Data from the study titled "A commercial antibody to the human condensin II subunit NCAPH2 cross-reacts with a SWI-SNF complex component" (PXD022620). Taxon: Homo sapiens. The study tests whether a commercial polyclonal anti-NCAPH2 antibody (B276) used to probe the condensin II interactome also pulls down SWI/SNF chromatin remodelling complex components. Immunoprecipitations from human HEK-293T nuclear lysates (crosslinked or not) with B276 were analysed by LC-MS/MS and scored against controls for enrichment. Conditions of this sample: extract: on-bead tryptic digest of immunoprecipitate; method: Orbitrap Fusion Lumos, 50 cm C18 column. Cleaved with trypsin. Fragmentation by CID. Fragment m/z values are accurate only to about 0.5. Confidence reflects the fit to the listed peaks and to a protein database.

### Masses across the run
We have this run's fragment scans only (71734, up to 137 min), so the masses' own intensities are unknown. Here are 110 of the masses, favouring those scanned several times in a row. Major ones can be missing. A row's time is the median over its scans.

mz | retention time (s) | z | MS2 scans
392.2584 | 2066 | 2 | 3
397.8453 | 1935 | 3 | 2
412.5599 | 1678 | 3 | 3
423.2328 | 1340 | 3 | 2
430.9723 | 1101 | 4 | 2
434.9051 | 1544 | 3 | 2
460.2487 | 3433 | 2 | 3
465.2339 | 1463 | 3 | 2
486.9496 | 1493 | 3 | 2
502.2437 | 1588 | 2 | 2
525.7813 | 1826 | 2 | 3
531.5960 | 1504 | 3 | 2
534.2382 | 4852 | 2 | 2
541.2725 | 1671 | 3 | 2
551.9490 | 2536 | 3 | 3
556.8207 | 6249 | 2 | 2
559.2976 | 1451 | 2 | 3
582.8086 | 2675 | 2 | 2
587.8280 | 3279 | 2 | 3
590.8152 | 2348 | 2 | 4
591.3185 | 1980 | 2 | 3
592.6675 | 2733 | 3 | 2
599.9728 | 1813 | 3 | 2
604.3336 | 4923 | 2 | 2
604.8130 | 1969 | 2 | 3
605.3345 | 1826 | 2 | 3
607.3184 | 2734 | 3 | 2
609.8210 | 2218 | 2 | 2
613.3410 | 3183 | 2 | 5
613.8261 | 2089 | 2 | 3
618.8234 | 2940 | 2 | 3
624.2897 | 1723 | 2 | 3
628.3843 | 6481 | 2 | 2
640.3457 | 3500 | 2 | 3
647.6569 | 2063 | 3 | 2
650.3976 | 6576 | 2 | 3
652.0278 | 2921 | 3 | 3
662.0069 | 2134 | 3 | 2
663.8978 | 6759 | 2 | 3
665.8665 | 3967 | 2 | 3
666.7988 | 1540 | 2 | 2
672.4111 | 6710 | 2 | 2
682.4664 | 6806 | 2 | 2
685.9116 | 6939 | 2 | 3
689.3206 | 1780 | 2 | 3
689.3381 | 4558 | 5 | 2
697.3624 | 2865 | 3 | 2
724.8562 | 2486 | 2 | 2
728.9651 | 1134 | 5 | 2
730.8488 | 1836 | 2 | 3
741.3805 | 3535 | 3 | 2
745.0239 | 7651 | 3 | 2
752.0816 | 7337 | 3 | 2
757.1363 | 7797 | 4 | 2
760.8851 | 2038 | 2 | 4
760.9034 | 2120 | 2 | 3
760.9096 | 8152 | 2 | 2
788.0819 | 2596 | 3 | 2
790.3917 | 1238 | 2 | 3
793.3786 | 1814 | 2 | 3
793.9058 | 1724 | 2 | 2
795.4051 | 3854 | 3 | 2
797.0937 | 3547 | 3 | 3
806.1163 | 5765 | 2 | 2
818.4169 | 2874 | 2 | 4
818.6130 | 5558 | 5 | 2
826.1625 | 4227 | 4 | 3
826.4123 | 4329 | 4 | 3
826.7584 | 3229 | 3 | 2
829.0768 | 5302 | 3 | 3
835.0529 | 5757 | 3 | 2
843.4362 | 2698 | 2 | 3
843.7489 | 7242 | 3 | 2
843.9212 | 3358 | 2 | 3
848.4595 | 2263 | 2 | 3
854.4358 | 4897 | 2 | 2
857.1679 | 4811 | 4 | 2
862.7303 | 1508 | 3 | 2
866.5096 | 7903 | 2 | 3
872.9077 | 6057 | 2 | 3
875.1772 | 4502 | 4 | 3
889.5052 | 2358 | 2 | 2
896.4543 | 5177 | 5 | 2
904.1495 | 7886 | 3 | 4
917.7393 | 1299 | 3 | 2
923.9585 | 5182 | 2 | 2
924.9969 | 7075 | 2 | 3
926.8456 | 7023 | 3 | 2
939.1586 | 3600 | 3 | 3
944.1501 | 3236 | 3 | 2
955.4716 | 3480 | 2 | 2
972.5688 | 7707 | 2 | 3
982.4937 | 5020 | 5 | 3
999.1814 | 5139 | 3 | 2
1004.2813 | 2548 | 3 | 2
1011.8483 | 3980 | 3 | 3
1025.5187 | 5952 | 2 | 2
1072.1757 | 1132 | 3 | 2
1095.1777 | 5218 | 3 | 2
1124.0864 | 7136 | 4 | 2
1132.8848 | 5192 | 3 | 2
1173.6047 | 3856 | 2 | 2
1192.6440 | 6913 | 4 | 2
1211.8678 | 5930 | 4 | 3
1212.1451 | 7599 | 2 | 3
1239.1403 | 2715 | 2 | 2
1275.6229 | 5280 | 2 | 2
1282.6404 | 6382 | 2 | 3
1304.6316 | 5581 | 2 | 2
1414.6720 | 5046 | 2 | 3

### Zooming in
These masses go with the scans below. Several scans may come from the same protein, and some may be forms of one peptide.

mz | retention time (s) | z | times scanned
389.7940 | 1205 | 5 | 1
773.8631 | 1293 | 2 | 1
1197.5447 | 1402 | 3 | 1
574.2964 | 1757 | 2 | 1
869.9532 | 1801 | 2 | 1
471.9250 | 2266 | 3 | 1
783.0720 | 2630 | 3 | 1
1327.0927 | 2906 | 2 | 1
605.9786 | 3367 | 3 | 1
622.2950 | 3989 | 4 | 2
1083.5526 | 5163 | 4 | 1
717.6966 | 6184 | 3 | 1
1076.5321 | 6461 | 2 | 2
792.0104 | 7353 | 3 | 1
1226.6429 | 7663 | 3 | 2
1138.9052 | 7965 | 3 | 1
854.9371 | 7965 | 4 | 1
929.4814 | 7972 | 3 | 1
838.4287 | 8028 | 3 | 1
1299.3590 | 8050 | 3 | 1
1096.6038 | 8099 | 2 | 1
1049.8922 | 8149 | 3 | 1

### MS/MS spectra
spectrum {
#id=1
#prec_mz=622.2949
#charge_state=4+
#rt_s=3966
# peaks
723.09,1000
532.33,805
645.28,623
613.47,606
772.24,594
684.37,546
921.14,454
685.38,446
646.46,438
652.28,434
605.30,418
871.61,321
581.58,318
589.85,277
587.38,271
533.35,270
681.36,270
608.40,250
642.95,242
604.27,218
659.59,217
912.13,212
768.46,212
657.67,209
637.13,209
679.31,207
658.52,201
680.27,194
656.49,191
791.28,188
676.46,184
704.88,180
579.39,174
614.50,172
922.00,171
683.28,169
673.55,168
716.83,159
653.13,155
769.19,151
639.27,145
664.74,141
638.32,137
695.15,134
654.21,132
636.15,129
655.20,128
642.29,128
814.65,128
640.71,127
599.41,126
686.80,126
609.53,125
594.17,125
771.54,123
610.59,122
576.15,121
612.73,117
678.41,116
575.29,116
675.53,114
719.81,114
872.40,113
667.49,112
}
Explained peaks: nothing assigned
Rank 1: unassigned

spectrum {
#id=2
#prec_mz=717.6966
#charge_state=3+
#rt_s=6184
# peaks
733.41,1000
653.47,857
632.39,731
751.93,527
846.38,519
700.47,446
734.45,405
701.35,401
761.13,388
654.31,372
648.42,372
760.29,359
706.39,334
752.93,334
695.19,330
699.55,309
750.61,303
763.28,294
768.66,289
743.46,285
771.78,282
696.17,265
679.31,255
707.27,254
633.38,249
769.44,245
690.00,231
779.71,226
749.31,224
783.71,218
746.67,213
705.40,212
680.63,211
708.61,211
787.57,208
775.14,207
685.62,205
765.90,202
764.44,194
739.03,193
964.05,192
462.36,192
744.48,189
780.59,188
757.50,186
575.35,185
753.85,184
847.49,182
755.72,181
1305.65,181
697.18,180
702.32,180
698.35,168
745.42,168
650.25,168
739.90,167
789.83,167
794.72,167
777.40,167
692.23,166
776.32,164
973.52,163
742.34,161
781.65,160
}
Explained peaks: 462.36 = y5, 575.35 = y6, 632.39 = y7, 733.41 = y8, 846.38 = y9, 695.19 = y14²⁺, 648.42 = b6, 763.28 = b7, 973.52 = b9, 1305.65 = b12, 653.47 = b12²⁺, 760.29 = b14²⁺, 633.38 = y7 M+1, 734.45 = y8 M+1, 847.49 = y9 M+1
Rank 1: TEVNGFDPLFNAITGLNGSGK (0.90)
Protein: Structural maintenance of chromosomes protein 2 (SMC2, O95347)

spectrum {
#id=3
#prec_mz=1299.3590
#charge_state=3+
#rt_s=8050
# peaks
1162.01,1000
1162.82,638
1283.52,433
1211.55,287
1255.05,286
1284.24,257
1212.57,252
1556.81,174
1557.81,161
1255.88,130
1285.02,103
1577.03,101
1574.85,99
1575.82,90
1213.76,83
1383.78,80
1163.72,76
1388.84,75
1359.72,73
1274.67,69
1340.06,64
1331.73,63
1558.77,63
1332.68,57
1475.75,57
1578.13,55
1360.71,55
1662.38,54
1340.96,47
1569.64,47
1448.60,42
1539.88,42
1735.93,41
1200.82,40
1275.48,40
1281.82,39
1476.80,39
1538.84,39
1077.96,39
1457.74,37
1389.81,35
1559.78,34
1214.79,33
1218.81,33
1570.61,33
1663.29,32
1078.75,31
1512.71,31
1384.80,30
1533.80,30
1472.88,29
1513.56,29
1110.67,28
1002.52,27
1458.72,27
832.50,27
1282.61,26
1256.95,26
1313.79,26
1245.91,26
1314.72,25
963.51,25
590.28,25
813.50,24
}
Explained peaks: 1359.72 = y11, 1472.88 = y12, 1162.01 = y21²⁺, 1255.05 = y23²⁺, 1283.52 = y24²⁺, 1577.03 = y29²⁺, 1331.73 = b12, 1388.84 = b13, 1475.75 = b14, 1574.85 = b15, 813.50 = y6-NH3, 1313.79 = b12-H2O, 1457.74 = b14-H2O, 1556.81 = b15-H2O, 1211.55 = y22²⁺ or y34-H2O³⁺, 1314.72 = b12-H2O M+1, 1332.68 = b12 M+1, 1389.81 = b13 M+1, 1458.72 = b14-H2O M+1, 1476.80 = b14 M+1, 1557.81 = b15-H2O M+1, 1575.82 = b15 M+1
Rank 1: FVDVLGLEEESLGSVPAPACALLLLFPLTAQHENFR (0.90)
Protein: Ubiquitin carboxyl-terminal hydrolase isozyme L1 (UCHL1, P09936)

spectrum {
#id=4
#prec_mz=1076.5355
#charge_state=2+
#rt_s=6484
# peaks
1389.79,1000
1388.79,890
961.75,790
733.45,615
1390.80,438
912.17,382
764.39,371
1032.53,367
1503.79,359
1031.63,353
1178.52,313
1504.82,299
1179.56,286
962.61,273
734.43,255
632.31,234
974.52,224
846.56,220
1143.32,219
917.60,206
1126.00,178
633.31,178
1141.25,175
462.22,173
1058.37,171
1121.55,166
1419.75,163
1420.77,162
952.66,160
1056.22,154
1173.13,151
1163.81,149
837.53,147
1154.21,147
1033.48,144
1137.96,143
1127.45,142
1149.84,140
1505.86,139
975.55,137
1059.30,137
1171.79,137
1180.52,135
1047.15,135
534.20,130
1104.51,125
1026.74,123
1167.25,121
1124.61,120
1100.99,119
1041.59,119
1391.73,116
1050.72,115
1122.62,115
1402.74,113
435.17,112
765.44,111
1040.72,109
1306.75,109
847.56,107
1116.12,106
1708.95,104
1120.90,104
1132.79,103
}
Against scan 2, this peptide measures about 0.99 Da heavier. Shared peaks include that scan's y5, y8 and y9.
Explained peaks: 462.22 = y5, 733.45 = y8, 846.56 = y9, 917.60 = y10, 1031.63 = y11, 1178.52 = y12, 1388.79 = y14, 1503.79 = y15, 912.17 = y18²⁺, 961.75 = y19²⁺, 764.39 = b7, 974.52 = b9, 1121.55 = b10, 1306.75 = b12, 1419.75 = b13, 1104.51 = b10-NH3, 1402.74 = b13-NH3, 632.31 = b6-NH3 or y7, 734.43 = y8 M+1, 765.44 = b7 M+1, 847.56 = y9 M+1, 975.55 = b9 M+1, 1122.62 = b10 M+1, 1179.56 = y12 M+1, 1420.77 = b13 M+1, 1504.82 = y15 M+1
Rank 1: TEVN(+0.98)GFDPLFNAITGLNGSGK (0.80)
Protein: Structural maintenance of chromosomes protein 2 (SMC2, O95347), if the peptide is right

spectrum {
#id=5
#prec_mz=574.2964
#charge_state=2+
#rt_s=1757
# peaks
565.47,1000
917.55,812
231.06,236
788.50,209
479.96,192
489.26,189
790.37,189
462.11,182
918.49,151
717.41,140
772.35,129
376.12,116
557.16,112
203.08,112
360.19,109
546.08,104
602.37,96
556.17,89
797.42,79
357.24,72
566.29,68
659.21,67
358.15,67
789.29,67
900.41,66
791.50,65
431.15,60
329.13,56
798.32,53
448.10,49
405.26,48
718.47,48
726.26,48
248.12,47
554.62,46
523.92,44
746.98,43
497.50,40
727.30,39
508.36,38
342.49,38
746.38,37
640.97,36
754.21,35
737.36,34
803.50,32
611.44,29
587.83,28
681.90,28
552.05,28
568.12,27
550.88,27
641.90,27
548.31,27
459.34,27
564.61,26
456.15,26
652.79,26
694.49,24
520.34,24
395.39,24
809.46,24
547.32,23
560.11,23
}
Explained peaks: 248.12 = y2, 376.12 = y3, 489.26 = y4, 602.37 = y5, 717.41 = y6, 788.50 = y7, 917.55 = y8, 231.06 = b2, 360.19 = b3, 431.15 = b4, 546.08 = b5, 659.21 = b6, 772.35 = b7, 203.08 = a2, 565.47 = prec-H2O²⁺, 718.47 = y6 M+1, 918.49 = y8 M+1
Rank 1: TEEADLLQTK (0.99)
Protein: Structural maintenance of chromosomes protein 2 (SMC2, O95347)

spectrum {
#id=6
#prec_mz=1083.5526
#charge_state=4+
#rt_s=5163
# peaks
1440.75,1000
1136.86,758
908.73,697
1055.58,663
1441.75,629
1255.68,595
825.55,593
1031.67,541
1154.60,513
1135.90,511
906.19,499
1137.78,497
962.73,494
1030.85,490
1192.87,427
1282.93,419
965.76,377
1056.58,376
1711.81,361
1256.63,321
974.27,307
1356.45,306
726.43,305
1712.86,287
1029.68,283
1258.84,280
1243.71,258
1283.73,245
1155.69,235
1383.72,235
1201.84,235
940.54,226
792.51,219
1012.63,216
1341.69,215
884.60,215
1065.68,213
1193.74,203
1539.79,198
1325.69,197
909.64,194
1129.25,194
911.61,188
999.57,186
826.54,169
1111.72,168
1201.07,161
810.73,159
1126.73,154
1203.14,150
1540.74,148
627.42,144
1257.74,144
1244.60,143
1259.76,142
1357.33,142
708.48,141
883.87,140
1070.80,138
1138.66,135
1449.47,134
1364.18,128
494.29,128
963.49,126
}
Explained peaks: 1341.69 = y12, 1012.63 = b9, 1126.73 = b10, 1383.72 = b12, 1136.86 = b30³⁺, 1255.68 = b33³⁺, 792.51 = b7-H2O
Rank 1: IPESLRNCVNKEFFVTSAPWSVIDQQAIHPELNGATYR at M+1 (0.30)
Protein: C-terminal-binding protein 2 (CTBP2, P56545), if the peptide is right

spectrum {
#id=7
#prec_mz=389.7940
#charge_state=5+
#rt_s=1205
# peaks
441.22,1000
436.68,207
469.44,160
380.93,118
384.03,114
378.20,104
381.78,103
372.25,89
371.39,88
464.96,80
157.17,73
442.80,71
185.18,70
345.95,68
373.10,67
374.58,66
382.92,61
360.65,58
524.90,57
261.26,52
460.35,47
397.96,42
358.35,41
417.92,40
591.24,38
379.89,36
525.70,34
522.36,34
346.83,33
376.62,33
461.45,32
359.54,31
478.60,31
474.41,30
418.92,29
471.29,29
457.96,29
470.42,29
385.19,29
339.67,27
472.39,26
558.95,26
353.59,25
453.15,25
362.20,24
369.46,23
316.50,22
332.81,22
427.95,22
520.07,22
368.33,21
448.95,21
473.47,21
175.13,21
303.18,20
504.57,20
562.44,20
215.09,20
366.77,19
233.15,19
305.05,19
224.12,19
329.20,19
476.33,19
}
Explained peaks: 175.13 = y1, 185.18 = b2, 441.22 = y3-H2O
Rank 1: ALSTGEKGFGYKGSCFHR (0.90)
Protein: Peptidyl-prolyl cis-trans isomerase A (PPIA, P62937)

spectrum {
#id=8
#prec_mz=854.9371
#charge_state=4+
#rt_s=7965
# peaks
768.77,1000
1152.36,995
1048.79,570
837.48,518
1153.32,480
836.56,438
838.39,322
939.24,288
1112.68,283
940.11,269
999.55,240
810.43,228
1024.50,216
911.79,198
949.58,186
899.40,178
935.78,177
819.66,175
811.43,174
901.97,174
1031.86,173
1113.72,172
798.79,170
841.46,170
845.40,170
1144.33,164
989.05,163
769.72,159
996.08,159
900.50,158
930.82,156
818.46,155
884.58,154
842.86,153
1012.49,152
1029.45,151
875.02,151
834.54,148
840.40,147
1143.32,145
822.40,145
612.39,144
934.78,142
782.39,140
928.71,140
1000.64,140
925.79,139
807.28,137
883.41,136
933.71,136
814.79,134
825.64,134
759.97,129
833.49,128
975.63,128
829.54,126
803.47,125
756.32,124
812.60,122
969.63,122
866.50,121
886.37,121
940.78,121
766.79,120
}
Explained peaks: 928.71 = y7, 989.05 = y17²⁺, 1152.36 = y21²⁺, 768.77 = y21³⁺, 612.39 = b7, 782.39 = b9, 999.55 = b11, 1112.68 = b12, 1000.64 = b11 M+1, 1113.72 = b12 M+1
Rank 1: AAGELGIAVCNIPSAAVEETADSTICHILNLYR at M+2 (0.85)
Protein: C-terminal-binding protein 2 (CTBP2, P56545)

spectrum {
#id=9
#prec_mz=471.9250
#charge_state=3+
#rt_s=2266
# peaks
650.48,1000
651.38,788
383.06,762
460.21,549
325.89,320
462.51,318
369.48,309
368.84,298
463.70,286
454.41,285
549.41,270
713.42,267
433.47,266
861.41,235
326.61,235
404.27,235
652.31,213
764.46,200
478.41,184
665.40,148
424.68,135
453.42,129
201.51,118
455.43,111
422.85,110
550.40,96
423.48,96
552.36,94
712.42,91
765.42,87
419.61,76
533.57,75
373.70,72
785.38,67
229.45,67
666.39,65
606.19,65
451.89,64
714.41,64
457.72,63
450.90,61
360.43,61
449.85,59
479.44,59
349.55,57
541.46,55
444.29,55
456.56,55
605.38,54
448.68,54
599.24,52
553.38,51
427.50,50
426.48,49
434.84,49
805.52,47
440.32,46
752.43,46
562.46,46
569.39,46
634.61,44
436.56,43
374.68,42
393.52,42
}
Explained peaks: 549.41 = y4, 650.48 = y5, 325.89 = y5²⁺, 861.41 = y7, 569.39 = y9²⁺, 764.46 = b6, 383.06 = b6²⁺, 433.47 = b7²⁺, 550.40 = y4 M+1, 765.42 = b6 M+1
Rank 1: IYLYNPTM(+15.99)VKR (0.60)
Protein: DNA polymerase zeta catalytic subunit (REV3L, O60673), if the peptide is right

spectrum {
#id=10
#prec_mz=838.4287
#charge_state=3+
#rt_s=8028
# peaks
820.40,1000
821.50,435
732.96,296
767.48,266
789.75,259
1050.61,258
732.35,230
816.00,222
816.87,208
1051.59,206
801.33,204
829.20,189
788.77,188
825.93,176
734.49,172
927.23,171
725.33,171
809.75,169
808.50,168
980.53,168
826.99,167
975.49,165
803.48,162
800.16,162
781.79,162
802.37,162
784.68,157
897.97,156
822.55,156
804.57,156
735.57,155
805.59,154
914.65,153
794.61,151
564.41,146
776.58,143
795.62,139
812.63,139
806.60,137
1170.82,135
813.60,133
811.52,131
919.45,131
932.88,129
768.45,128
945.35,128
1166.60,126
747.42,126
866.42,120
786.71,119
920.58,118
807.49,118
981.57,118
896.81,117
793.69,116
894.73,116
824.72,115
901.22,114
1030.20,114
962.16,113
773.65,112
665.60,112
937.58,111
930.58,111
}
Explained peaks: 564.41 = y4, 734.49 = y6, 980.53 = y8, 1166.60 = y9, 897.97 = y15²⁺, 937.58 = b8, 1050.61 = b9, 767.48 = b13²⁺, 975.49 = b17²⁺, 981.57 = y8 M+1, 1051.59 = b9 M+1
Rank 1: TYVLQNSMLPSIWDMGLELFR (0.90)
Protein: Cullin-4B (CUL4B, Q13620)

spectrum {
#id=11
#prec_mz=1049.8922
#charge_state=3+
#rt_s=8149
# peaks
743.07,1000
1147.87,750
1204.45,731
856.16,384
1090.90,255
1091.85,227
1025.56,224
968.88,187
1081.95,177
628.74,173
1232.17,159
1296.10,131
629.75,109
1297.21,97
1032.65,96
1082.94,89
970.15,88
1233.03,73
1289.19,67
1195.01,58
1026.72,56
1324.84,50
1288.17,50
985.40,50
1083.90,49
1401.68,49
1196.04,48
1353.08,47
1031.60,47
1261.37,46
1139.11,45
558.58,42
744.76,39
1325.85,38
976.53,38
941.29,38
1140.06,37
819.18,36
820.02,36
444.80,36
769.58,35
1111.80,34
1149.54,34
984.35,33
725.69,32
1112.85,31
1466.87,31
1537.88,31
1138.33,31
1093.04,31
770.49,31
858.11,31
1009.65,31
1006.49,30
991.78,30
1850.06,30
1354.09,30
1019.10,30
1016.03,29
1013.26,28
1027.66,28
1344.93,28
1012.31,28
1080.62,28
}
Explained peaks: 628.74 = y6, 968.88 = y9, 1081.95 = y10, 1296.10 = y26²⁺, 1353.08 = y27²⁺, 558.58 = b5, 1009.65 = b10, 1324.84 = b13, 1466.87 = b15, 1537.88 = b16, 769.58 = b16²⁺, 819.18 = b17²⁺, 941.29 = b19²⁺, 1090.90 = b22²⁺, 1401.68 = b28²⁺, 991.78 = b10-H2O, 1138.33 = b23-H2O²⁺, 1082.94 = y10 M+1, 1325.85 = b13 M+1
Rank 1: SVAWNPSPAVCLVAAAVEDSVLLLNPALGDR (0.90)
Protein: Ribosome biogenesis protein BOP1 (BOP1, Q14137)

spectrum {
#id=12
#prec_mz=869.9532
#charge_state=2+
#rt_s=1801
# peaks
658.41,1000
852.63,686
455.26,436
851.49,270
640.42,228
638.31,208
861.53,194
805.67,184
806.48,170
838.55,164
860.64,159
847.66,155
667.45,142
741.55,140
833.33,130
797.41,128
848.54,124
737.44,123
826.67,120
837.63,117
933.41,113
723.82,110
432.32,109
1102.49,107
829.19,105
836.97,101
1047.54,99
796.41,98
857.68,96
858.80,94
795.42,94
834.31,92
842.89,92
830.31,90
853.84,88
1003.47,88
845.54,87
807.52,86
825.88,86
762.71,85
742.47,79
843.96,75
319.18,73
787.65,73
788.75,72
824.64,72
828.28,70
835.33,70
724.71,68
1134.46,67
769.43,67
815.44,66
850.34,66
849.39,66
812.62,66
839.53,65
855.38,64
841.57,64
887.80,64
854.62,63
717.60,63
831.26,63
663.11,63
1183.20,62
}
Explained peaks: 762.71 = y12²⁺, 852.63 = b7
Rank 1: KSHQIEELEQQIEK (0.90)
Protein: Kinesin-like protein KIF20B (KIF20B, Q96Q89)

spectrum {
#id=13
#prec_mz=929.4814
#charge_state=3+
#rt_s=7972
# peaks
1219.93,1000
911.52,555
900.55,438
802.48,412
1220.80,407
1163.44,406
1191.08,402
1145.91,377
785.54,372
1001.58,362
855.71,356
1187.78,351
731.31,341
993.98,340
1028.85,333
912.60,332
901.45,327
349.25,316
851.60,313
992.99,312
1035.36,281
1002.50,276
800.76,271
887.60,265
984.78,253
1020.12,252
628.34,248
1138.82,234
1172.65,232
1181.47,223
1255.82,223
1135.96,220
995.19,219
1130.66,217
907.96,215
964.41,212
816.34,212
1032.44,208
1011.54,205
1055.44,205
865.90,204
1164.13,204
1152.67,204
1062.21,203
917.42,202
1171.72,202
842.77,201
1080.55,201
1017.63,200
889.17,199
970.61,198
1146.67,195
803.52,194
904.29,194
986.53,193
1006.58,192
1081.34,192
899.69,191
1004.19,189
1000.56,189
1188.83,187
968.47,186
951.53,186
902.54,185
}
Explained peaks: 349.25 = y3, 785.54 = y7, 900.55 = y8, 1001.58 = y9, 1130.66 = y10, 1187.78 = y11, 992.99 = y18²⁺, 1028.85 = y19²⁺, 1145.91 = y21²⁺, 1181.47 = y22²⁺, 628.34 = b6, 731.31 = b7, 802.48 = b8, 800.76 = b15²⁺, 1163.44 = b22²⁺, 1219.93 = b23²⁺, 970.61 = a10, 803.52 = b8 M+1, 1002.50 = y9 M+1, 1188.83 = y11 M+1
Rank 1: ALQIAMCAPVMVELEGETDPLLIAMK (0.90)
Protein: DNA-directed RNA polymerases I, II, and III subunit RPABC2 (POLR2F, P61218)

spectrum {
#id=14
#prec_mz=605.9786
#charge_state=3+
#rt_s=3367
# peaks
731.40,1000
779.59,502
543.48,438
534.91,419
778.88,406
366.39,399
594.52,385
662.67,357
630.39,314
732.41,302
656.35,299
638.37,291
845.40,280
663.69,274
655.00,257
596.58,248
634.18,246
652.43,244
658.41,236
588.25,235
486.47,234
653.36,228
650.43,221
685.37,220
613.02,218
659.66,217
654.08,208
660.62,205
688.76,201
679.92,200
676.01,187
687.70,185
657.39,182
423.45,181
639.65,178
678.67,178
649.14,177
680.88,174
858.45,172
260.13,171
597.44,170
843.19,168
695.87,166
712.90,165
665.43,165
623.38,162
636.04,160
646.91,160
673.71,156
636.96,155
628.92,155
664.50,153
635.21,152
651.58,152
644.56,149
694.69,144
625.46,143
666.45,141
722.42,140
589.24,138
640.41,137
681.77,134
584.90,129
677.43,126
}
Explained peaks: 634.18 = y5, 731.40 = y6, 366.39 = y6²⁺, 845.40 = y7, 423.45 = y7²⁺, 658.41 = y11²⁺, 843.19 = y14²⁺, 260.13 = b2, 858.45 = b7, 486.47 = b8²⁺, 543.48 = b9²⁺, 656.35 = b11²⁺, 778.88 = y13²⁺ or b13²⁺, 732.41 = y6 M+1
Rank 1: MQLKPMEINPEMLNK (0.99)
Protein: Ubiquitin carboxyl-terminal hydrolase isozyme L1 (UCHL1, P09936)

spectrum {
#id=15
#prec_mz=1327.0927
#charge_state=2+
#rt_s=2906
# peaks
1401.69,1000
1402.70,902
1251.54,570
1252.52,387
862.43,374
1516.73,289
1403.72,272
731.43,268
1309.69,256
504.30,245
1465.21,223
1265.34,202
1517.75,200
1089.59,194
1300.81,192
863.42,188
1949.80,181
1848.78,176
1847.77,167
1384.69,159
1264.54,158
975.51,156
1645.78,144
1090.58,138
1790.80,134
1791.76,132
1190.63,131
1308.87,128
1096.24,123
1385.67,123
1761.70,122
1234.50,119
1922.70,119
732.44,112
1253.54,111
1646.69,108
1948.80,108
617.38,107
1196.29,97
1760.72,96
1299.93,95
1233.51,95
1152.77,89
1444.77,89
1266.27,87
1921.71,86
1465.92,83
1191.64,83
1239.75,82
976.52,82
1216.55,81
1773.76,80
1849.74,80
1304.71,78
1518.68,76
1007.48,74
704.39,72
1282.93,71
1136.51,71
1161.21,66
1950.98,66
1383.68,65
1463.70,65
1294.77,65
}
Explained peaks: 504.30 = y4, 617.38 = y5, 731.43 = y6, 862.43 = y7, 975.51 = y8, 1089.59 = y9, 1190.63 = y10, 1304.71 = y11, 1401.69 = y12, 1516.73 = y13, 1645.78 = y14, 1760.72 = y15, 1847.77 = y16, 1948.80 = y17, 1096.24 = y20²⁺, 1152.77 = y21²⁺, 1196.29 = y22²⁺, 1239.75 = y23²⁺, 1282.93 = y24²⁺, 704.39 = b8, 1007.48 = b11, 1136.51 = b12, 1251.54 = b13, 1790.80 = b18, 1921.71 = b19, 1383.68 = y12-H2O, 1384.69 = y12-NH3, 1233.51 = b13-H2O, 1234.50 = b13-NH3, 1773.76 = b18-NH3, 732.44 = y6 M+1, 863.42 = y7 M+1, 976.52 = y8 M+1, 1090.58 = y9 M+1, 1191.64 = y10 M+1, 1252.52 = b13 M+1, 1385.67 = y12-NH3 M+1, 1402.70 = y12 M+1, 1517.75 = y13 M+1, 1646.69 = y14 M+1, 1761.70 = y15 M+1, 1791.76 = b18 M+1, 1848.78 = y16 M+1, 1922.70 = b19 M+1
Rank 1: SSSSLGNATSDEDPNTNIMNINENK at M+1 (0.99)
Protein: Cell division cycle-associated protein 2 (CDCA2, Q69YH5)

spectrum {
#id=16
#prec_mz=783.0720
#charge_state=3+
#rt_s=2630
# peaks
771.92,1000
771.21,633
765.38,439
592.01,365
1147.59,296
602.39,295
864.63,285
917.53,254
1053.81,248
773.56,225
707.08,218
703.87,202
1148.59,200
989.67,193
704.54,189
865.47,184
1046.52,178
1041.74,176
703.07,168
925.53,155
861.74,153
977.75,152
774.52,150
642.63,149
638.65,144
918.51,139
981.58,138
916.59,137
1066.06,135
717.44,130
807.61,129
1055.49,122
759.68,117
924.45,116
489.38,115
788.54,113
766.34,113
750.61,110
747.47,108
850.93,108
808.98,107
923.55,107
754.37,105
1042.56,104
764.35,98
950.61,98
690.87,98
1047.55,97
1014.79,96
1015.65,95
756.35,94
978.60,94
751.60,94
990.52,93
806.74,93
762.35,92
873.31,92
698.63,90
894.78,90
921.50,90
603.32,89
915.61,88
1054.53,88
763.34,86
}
Compared with scan 5, the neutral mass is about 1199.62 Da heavier. Recurring here: scan 5's y4, y5, y6, y7 and y8.
Explained peaks: 489.38 = y4, 602.39 = y5, 717.44 = y6, 788.54 = y7, 917.53 = y8, 1046.52 = y9, 1147.59 = y10, 638.65 = y11²⁺, 703.87 = y12²⁺, 861.74 = y14²⁺, 925.53 = y15²⁺, 989.67 = y16²⁺, 1053.81 = y17²⁺, 1054.53 = b8-H2O, 592.01 = b9-H2O²⁺, 603.32 = y5 M+1, 918.51 = y8 M+1, 1047.55 = y9 M+1, 1148.59 = y10 M+1
Rank 1: QLKQQWEMKTEEADLLQTK (0.99)
Protein: Structural maintenance of chromosomes protein 2 (SMC2, O95347)

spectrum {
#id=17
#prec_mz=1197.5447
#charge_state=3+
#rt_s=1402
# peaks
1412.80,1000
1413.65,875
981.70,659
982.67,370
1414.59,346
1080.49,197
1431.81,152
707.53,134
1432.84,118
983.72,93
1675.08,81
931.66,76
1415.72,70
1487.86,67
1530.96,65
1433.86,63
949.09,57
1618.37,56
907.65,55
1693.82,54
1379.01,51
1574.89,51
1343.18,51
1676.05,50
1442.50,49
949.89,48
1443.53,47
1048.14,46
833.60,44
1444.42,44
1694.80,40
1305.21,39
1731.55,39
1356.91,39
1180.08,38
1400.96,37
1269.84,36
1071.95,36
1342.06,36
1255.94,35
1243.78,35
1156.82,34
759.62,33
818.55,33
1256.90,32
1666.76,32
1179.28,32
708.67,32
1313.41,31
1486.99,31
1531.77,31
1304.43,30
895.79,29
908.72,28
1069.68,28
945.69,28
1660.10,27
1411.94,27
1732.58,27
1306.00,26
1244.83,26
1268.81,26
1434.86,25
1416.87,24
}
Explained peaks: 707.53 = y6, 1069.68 = y10, 1156.82 = y11, 1243.78 = y12, 1431.81 = y14, 1693.82 = y16, 1487.86 = y28²⁺, 1574.89 = y30²⁺, 1618.37 = y31²⁺, 1675.08 = y32²⁺, 1080.49 = b11 or b20²⁺, 708.67 = y6 M+1, 1244.83 = y12 M+1, 1432.84 = y14 M+1, 1694.80 = y16 M+1
Rank 1: KLNSSSSSSSN(+0.98)SSNEREDFDSTSSSSSTPPLQPR (0.45); or KLNSSSSSSSNSSN(+0.98)EREDFDSTSSSSSTPPLQPR (0.30)
Protein: Cullin-4B (CUL4B, Q13620), if the peptide is right

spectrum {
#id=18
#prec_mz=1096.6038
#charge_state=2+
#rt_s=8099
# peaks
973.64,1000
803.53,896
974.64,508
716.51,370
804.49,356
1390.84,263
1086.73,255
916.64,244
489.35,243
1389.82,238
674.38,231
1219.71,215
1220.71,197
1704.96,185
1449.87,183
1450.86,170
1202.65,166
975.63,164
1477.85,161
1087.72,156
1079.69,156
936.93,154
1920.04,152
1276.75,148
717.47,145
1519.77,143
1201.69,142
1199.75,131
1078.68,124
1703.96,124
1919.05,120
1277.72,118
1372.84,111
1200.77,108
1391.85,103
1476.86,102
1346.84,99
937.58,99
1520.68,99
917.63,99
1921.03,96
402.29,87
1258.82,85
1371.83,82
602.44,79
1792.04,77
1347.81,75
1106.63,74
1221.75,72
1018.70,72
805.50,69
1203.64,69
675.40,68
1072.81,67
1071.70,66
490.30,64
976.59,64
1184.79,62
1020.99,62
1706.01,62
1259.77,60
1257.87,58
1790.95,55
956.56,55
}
Explained peaks: 402.29 = y3, 489.35 = y4, 716.51 = y6, 803.53 = y7, 916.64 = y8, 973.64 = y9, 1086.73 = y10, 1199.75 = y11, 1346.84 = y12, 1449.87 = y13, 1106.63 = b10, 1219.71 = b11, 1276.75 = b12, 1389.82 = b13, 1476.86 = b14, 1703.96 = b16, 1790.95 = b17, 1919.05 = b18, 956.56 = y9-NH3, 1201.69 = b11-H2O, 1202.65 = b11-NH3, 1258.82 = b12-H2O, 1371.83 = b13-H2O, 1372.84 = b13-NH3, 1078.68 = a10, 490.30 = y4 M+1, 717.47 = y6 M+1, 804.49 = y7 M+1, 917.63 = y8 M+1, 974.64 = y9 M+1, 1200.77 = y11 M+1, 1203.64 = b11-NH3 M+1, 1220.71 = b11 M+1, 1277.72 = b12 M+1, 1347.81 = y12 M+1, 1450.86 = y13 M+1, 1920.04 = b18 M+1
Rank 1: SNILDSICFLLGISNLSQVR (0.90)
Protein: Structural maintenance of chromosomes protein 2 (SMC2, O95347)

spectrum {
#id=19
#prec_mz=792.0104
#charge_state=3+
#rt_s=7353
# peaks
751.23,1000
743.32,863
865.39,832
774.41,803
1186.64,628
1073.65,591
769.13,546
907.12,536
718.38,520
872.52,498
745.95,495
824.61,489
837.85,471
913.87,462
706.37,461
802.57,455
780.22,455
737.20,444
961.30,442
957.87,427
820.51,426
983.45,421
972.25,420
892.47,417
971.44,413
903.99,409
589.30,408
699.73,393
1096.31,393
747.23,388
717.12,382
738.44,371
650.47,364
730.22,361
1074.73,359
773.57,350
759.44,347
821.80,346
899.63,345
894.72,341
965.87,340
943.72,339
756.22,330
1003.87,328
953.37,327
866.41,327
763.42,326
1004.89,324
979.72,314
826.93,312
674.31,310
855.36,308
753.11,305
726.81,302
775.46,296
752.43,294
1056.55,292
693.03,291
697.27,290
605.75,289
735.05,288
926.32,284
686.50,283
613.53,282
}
Explained peaks: 589.30 = y5, 718.38 = y6, 865.39 = y7, 957.87 = b16²⁺, 926.32 = y16-H2O²⁺, 1056.55 = y18-H2O²⁺, 866.41 = y7 M+1
Rank 1: DEMEEWSASEAMLFEEALEK (0.85)
Protein: Metastasis-associated protein MTA2 (MTA2, O94776)

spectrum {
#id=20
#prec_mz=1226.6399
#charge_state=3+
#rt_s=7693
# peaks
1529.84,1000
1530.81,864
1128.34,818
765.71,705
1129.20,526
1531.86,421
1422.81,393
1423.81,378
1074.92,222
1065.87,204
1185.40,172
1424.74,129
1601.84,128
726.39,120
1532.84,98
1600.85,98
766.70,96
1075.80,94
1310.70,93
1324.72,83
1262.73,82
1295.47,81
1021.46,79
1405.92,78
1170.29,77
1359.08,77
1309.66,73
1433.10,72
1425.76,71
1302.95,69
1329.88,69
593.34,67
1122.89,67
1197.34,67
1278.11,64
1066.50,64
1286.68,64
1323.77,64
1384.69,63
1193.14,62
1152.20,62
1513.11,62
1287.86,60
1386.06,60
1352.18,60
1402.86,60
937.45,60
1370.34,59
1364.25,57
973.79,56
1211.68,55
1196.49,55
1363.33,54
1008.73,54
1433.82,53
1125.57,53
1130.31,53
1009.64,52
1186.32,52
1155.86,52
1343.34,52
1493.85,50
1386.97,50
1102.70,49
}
Explained peaks: 593.34 = y5, 1021.46 = y9, 1529.84 = y14, 765.71 = y14²⁺, 1600.85 = y15, 1128.34 = y22²⁺, 1008.73 = b9, 1196.49 = b11, 1309.66 = b12, 1422.81 = b13, 1074.92 = b21²⁺, 1601.84 = y31-H2O²⁺, 1065.87 = b21-H2O²⁺, 1423.81 = b13 M+1, 1530.81 = y14 M+1
Rank 1: VNKDFGSIFSTLLPGANAMLAPPEGQTVLDGLEFK at M+1 (0.70); or VNKDFGSIFSTLLPGANAMLAPPEGQ(+0.98)TVLDGLEFK (0.15)
Protein: Structural maintenance of chromosomes protein 2 (SMC2, O95347)

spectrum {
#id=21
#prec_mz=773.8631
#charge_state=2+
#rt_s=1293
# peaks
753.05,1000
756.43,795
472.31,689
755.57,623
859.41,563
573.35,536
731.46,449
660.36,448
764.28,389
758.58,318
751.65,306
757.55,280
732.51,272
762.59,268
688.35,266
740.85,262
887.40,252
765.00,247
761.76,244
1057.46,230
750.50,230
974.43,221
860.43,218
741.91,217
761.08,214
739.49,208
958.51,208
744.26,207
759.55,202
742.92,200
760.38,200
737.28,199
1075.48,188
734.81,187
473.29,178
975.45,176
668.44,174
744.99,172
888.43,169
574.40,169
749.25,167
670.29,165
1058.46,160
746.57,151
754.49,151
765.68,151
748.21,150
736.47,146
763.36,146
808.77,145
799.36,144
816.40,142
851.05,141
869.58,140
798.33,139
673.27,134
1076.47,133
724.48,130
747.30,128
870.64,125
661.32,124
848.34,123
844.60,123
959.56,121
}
Explained peaks: 472.31 = y4, 573.35 = y5, 660.36 = y6, 731.46 = y7, 859.41 = y8, 958.51 = y9, 688.35 = b6, 816.40 = b7, 887.40 = b8, 974.43 = b9, 1075.48 = b10, 670.29 = b6-H2O, 799.36 = b7-NH3, 765.00 = prec-H2O²⁺, 473.29 = y4 M+1, 574.40 = y5 M+1, 661.32 = y6 M+1, 732.51 = y7 M+1, 860.43 = y8 M+1, 888.43 = b8 M+1, 959.56 = y9 M+1, 975.45 = b9 M+1, 1076.47 = b10 M+1
Rank 1: TTEEQVQASTPCPR (0.90)
Protein: Ribosome biogenesis protein BOP1 (BOP1, Q14137)

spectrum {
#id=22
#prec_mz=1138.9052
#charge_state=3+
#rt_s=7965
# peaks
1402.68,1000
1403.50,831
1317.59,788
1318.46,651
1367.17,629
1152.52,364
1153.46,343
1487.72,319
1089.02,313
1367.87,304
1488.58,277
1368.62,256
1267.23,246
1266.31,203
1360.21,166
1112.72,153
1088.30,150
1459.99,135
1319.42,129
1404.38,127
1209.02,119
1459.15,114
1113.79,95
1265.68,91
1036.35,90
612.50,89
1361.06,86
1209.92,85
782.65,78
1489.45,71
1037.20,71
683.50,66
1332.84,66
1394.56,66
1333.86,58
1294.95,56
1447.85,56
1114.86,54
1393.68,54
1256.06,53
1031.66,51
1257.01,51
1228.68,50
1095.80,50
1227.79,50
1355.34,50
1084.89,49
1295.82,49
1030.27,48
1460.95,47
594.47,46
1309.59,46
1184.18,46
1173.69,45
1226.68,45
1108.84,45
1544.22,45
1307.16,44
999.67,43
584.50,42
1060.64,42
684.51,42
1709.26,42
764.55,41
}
Explained peaks: 1031.66 = y8, 1332.84 = y11, 1447.85 = y12, 1152.52 = y21²⁺, 1209.02 = y22²⁺, 1265.68 = y23²⁺, 1317.59 = y24²⁺, 1367.17 = y25²⁺, 1402.68 = y26²⁺, 1459.15 = y27²⁺, 1487.72 = y28²⁺, 612.50 = b7, 999.67 = b11, 1112.72 = b12, 1367.87 = b15, 1227.79 = y10-H2O, 1228.68 = y10-NH3, 594.47 = b7-H2O, 764.55 = b9-H2O, 1360.21 = b28-H2O²⁺, 1113.79 = b12 M+1, 1333.86 = y11 M+1
Rank 1: AAGELGIAVCNIPSAAVEETADSTICHILNLYR (0.90)
Protein: C-terminal-binding protein 2 (CTBP2, P56545)

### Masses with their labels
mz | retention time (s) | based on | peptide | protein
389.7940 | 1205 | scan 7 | ALSTGEKGFGYKGSCFHR | PPIA
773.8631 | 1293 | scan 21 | TTEEQVQASTPCPR | BOP1
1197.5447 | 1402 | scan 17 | KLNSSSSSSSN(+0.98)SSNEREDFDSTSSSSSTPPLQPR (only a guess) | CUL4B, if the peptide is right
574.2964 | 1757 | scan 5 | TEEADLLQTK | SMC2
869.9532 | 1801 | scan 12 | KSHQIEELEQQIEK | KIF20B
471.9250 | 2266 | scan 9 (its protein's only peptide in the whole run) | IYLYNPTM(+15.99)VKR (uncertain) | REV3L, if the peptide is right (rests on one peptide)
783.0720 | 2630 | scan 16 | QLKQQWEMKTEEADLLQTK | SMC2
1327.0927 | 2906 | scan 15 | SSSSLGNATSDEDPNTNIMNINENK at M+1 | CDCA2
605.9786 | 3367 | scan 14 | MQLKPMEINPEMLNK | UCHL1
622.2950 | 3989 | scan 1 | not assigned | -
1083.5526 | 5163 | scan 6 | IPESLRNCVNKEFFVTSAPWSVIDQQAIHPELNGATYR at M+1 (only a guess) | CTBP2, if the peptide is right
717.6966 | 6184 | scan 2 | TEVNGFDPLFNAITGLNGSGK | SMC2
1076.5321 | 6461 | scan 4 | TEVN(+0.98)GFDPLFNAITGLNGSGK (uncertain) | SMC2, if the peptide is right
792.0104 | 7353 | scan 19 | DEMEEWSASEAMLFEEALEK | MTA2
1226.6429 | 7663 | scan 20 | VNKDFGSIFSTLLPGANAMLAPPEGQTVLDGLEFK at M+1 (uncertain) | SMC2
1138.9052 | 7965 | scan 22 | AAGELGIAVCNIPSAAVEETADSTICHILNLYR | CTBP2
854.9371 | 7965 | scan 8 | AAGELGIAVCNIPSAAVEETADSTICHILNLYR at M+2 | CTBP2
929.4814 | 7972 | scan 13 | ALQIAMCAPVMVELEGETDPLLIAMK | POLR2F
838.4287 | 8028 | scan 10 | TYVLQNSMLPSIWDMGLELFR | CUL4B
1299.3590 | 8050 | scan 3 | FVDVLGLEEESLGSVPAPACALLLLFPLTAQHENFR | UCHL1
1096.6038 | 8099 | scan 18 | SNILDSICFLLGISNLSQVR | SMC2
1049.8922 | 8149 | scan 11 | SVAWNPSPAVCLVAAAVEDSVLLLNPALGDR | BOP1

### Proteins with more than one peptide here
- Scans 2, 5, 16, 18 and 20: 5 peptides of Structural maintenance of chromosomes protein 2 (SMC2, O95347). These scans cover residues 18-58, 714-732 and 1037-1071 of its 1197 residues. Scan 4 may belong here too.
- Scans 3 and 14: 2 peptides of Ubiquitin carboxyl-terminal hydrolase isozyme L1 (UCHL1, P09936). These scans cover residues 1-15 and 28-63 of its 223 residues.
- Scans 11 and 21: 2 peptides of Ribosome biogenesis protein BOP1 (BOP1, Q14137). These scans cover residues 97-110 and 459-489 of its 746 residues.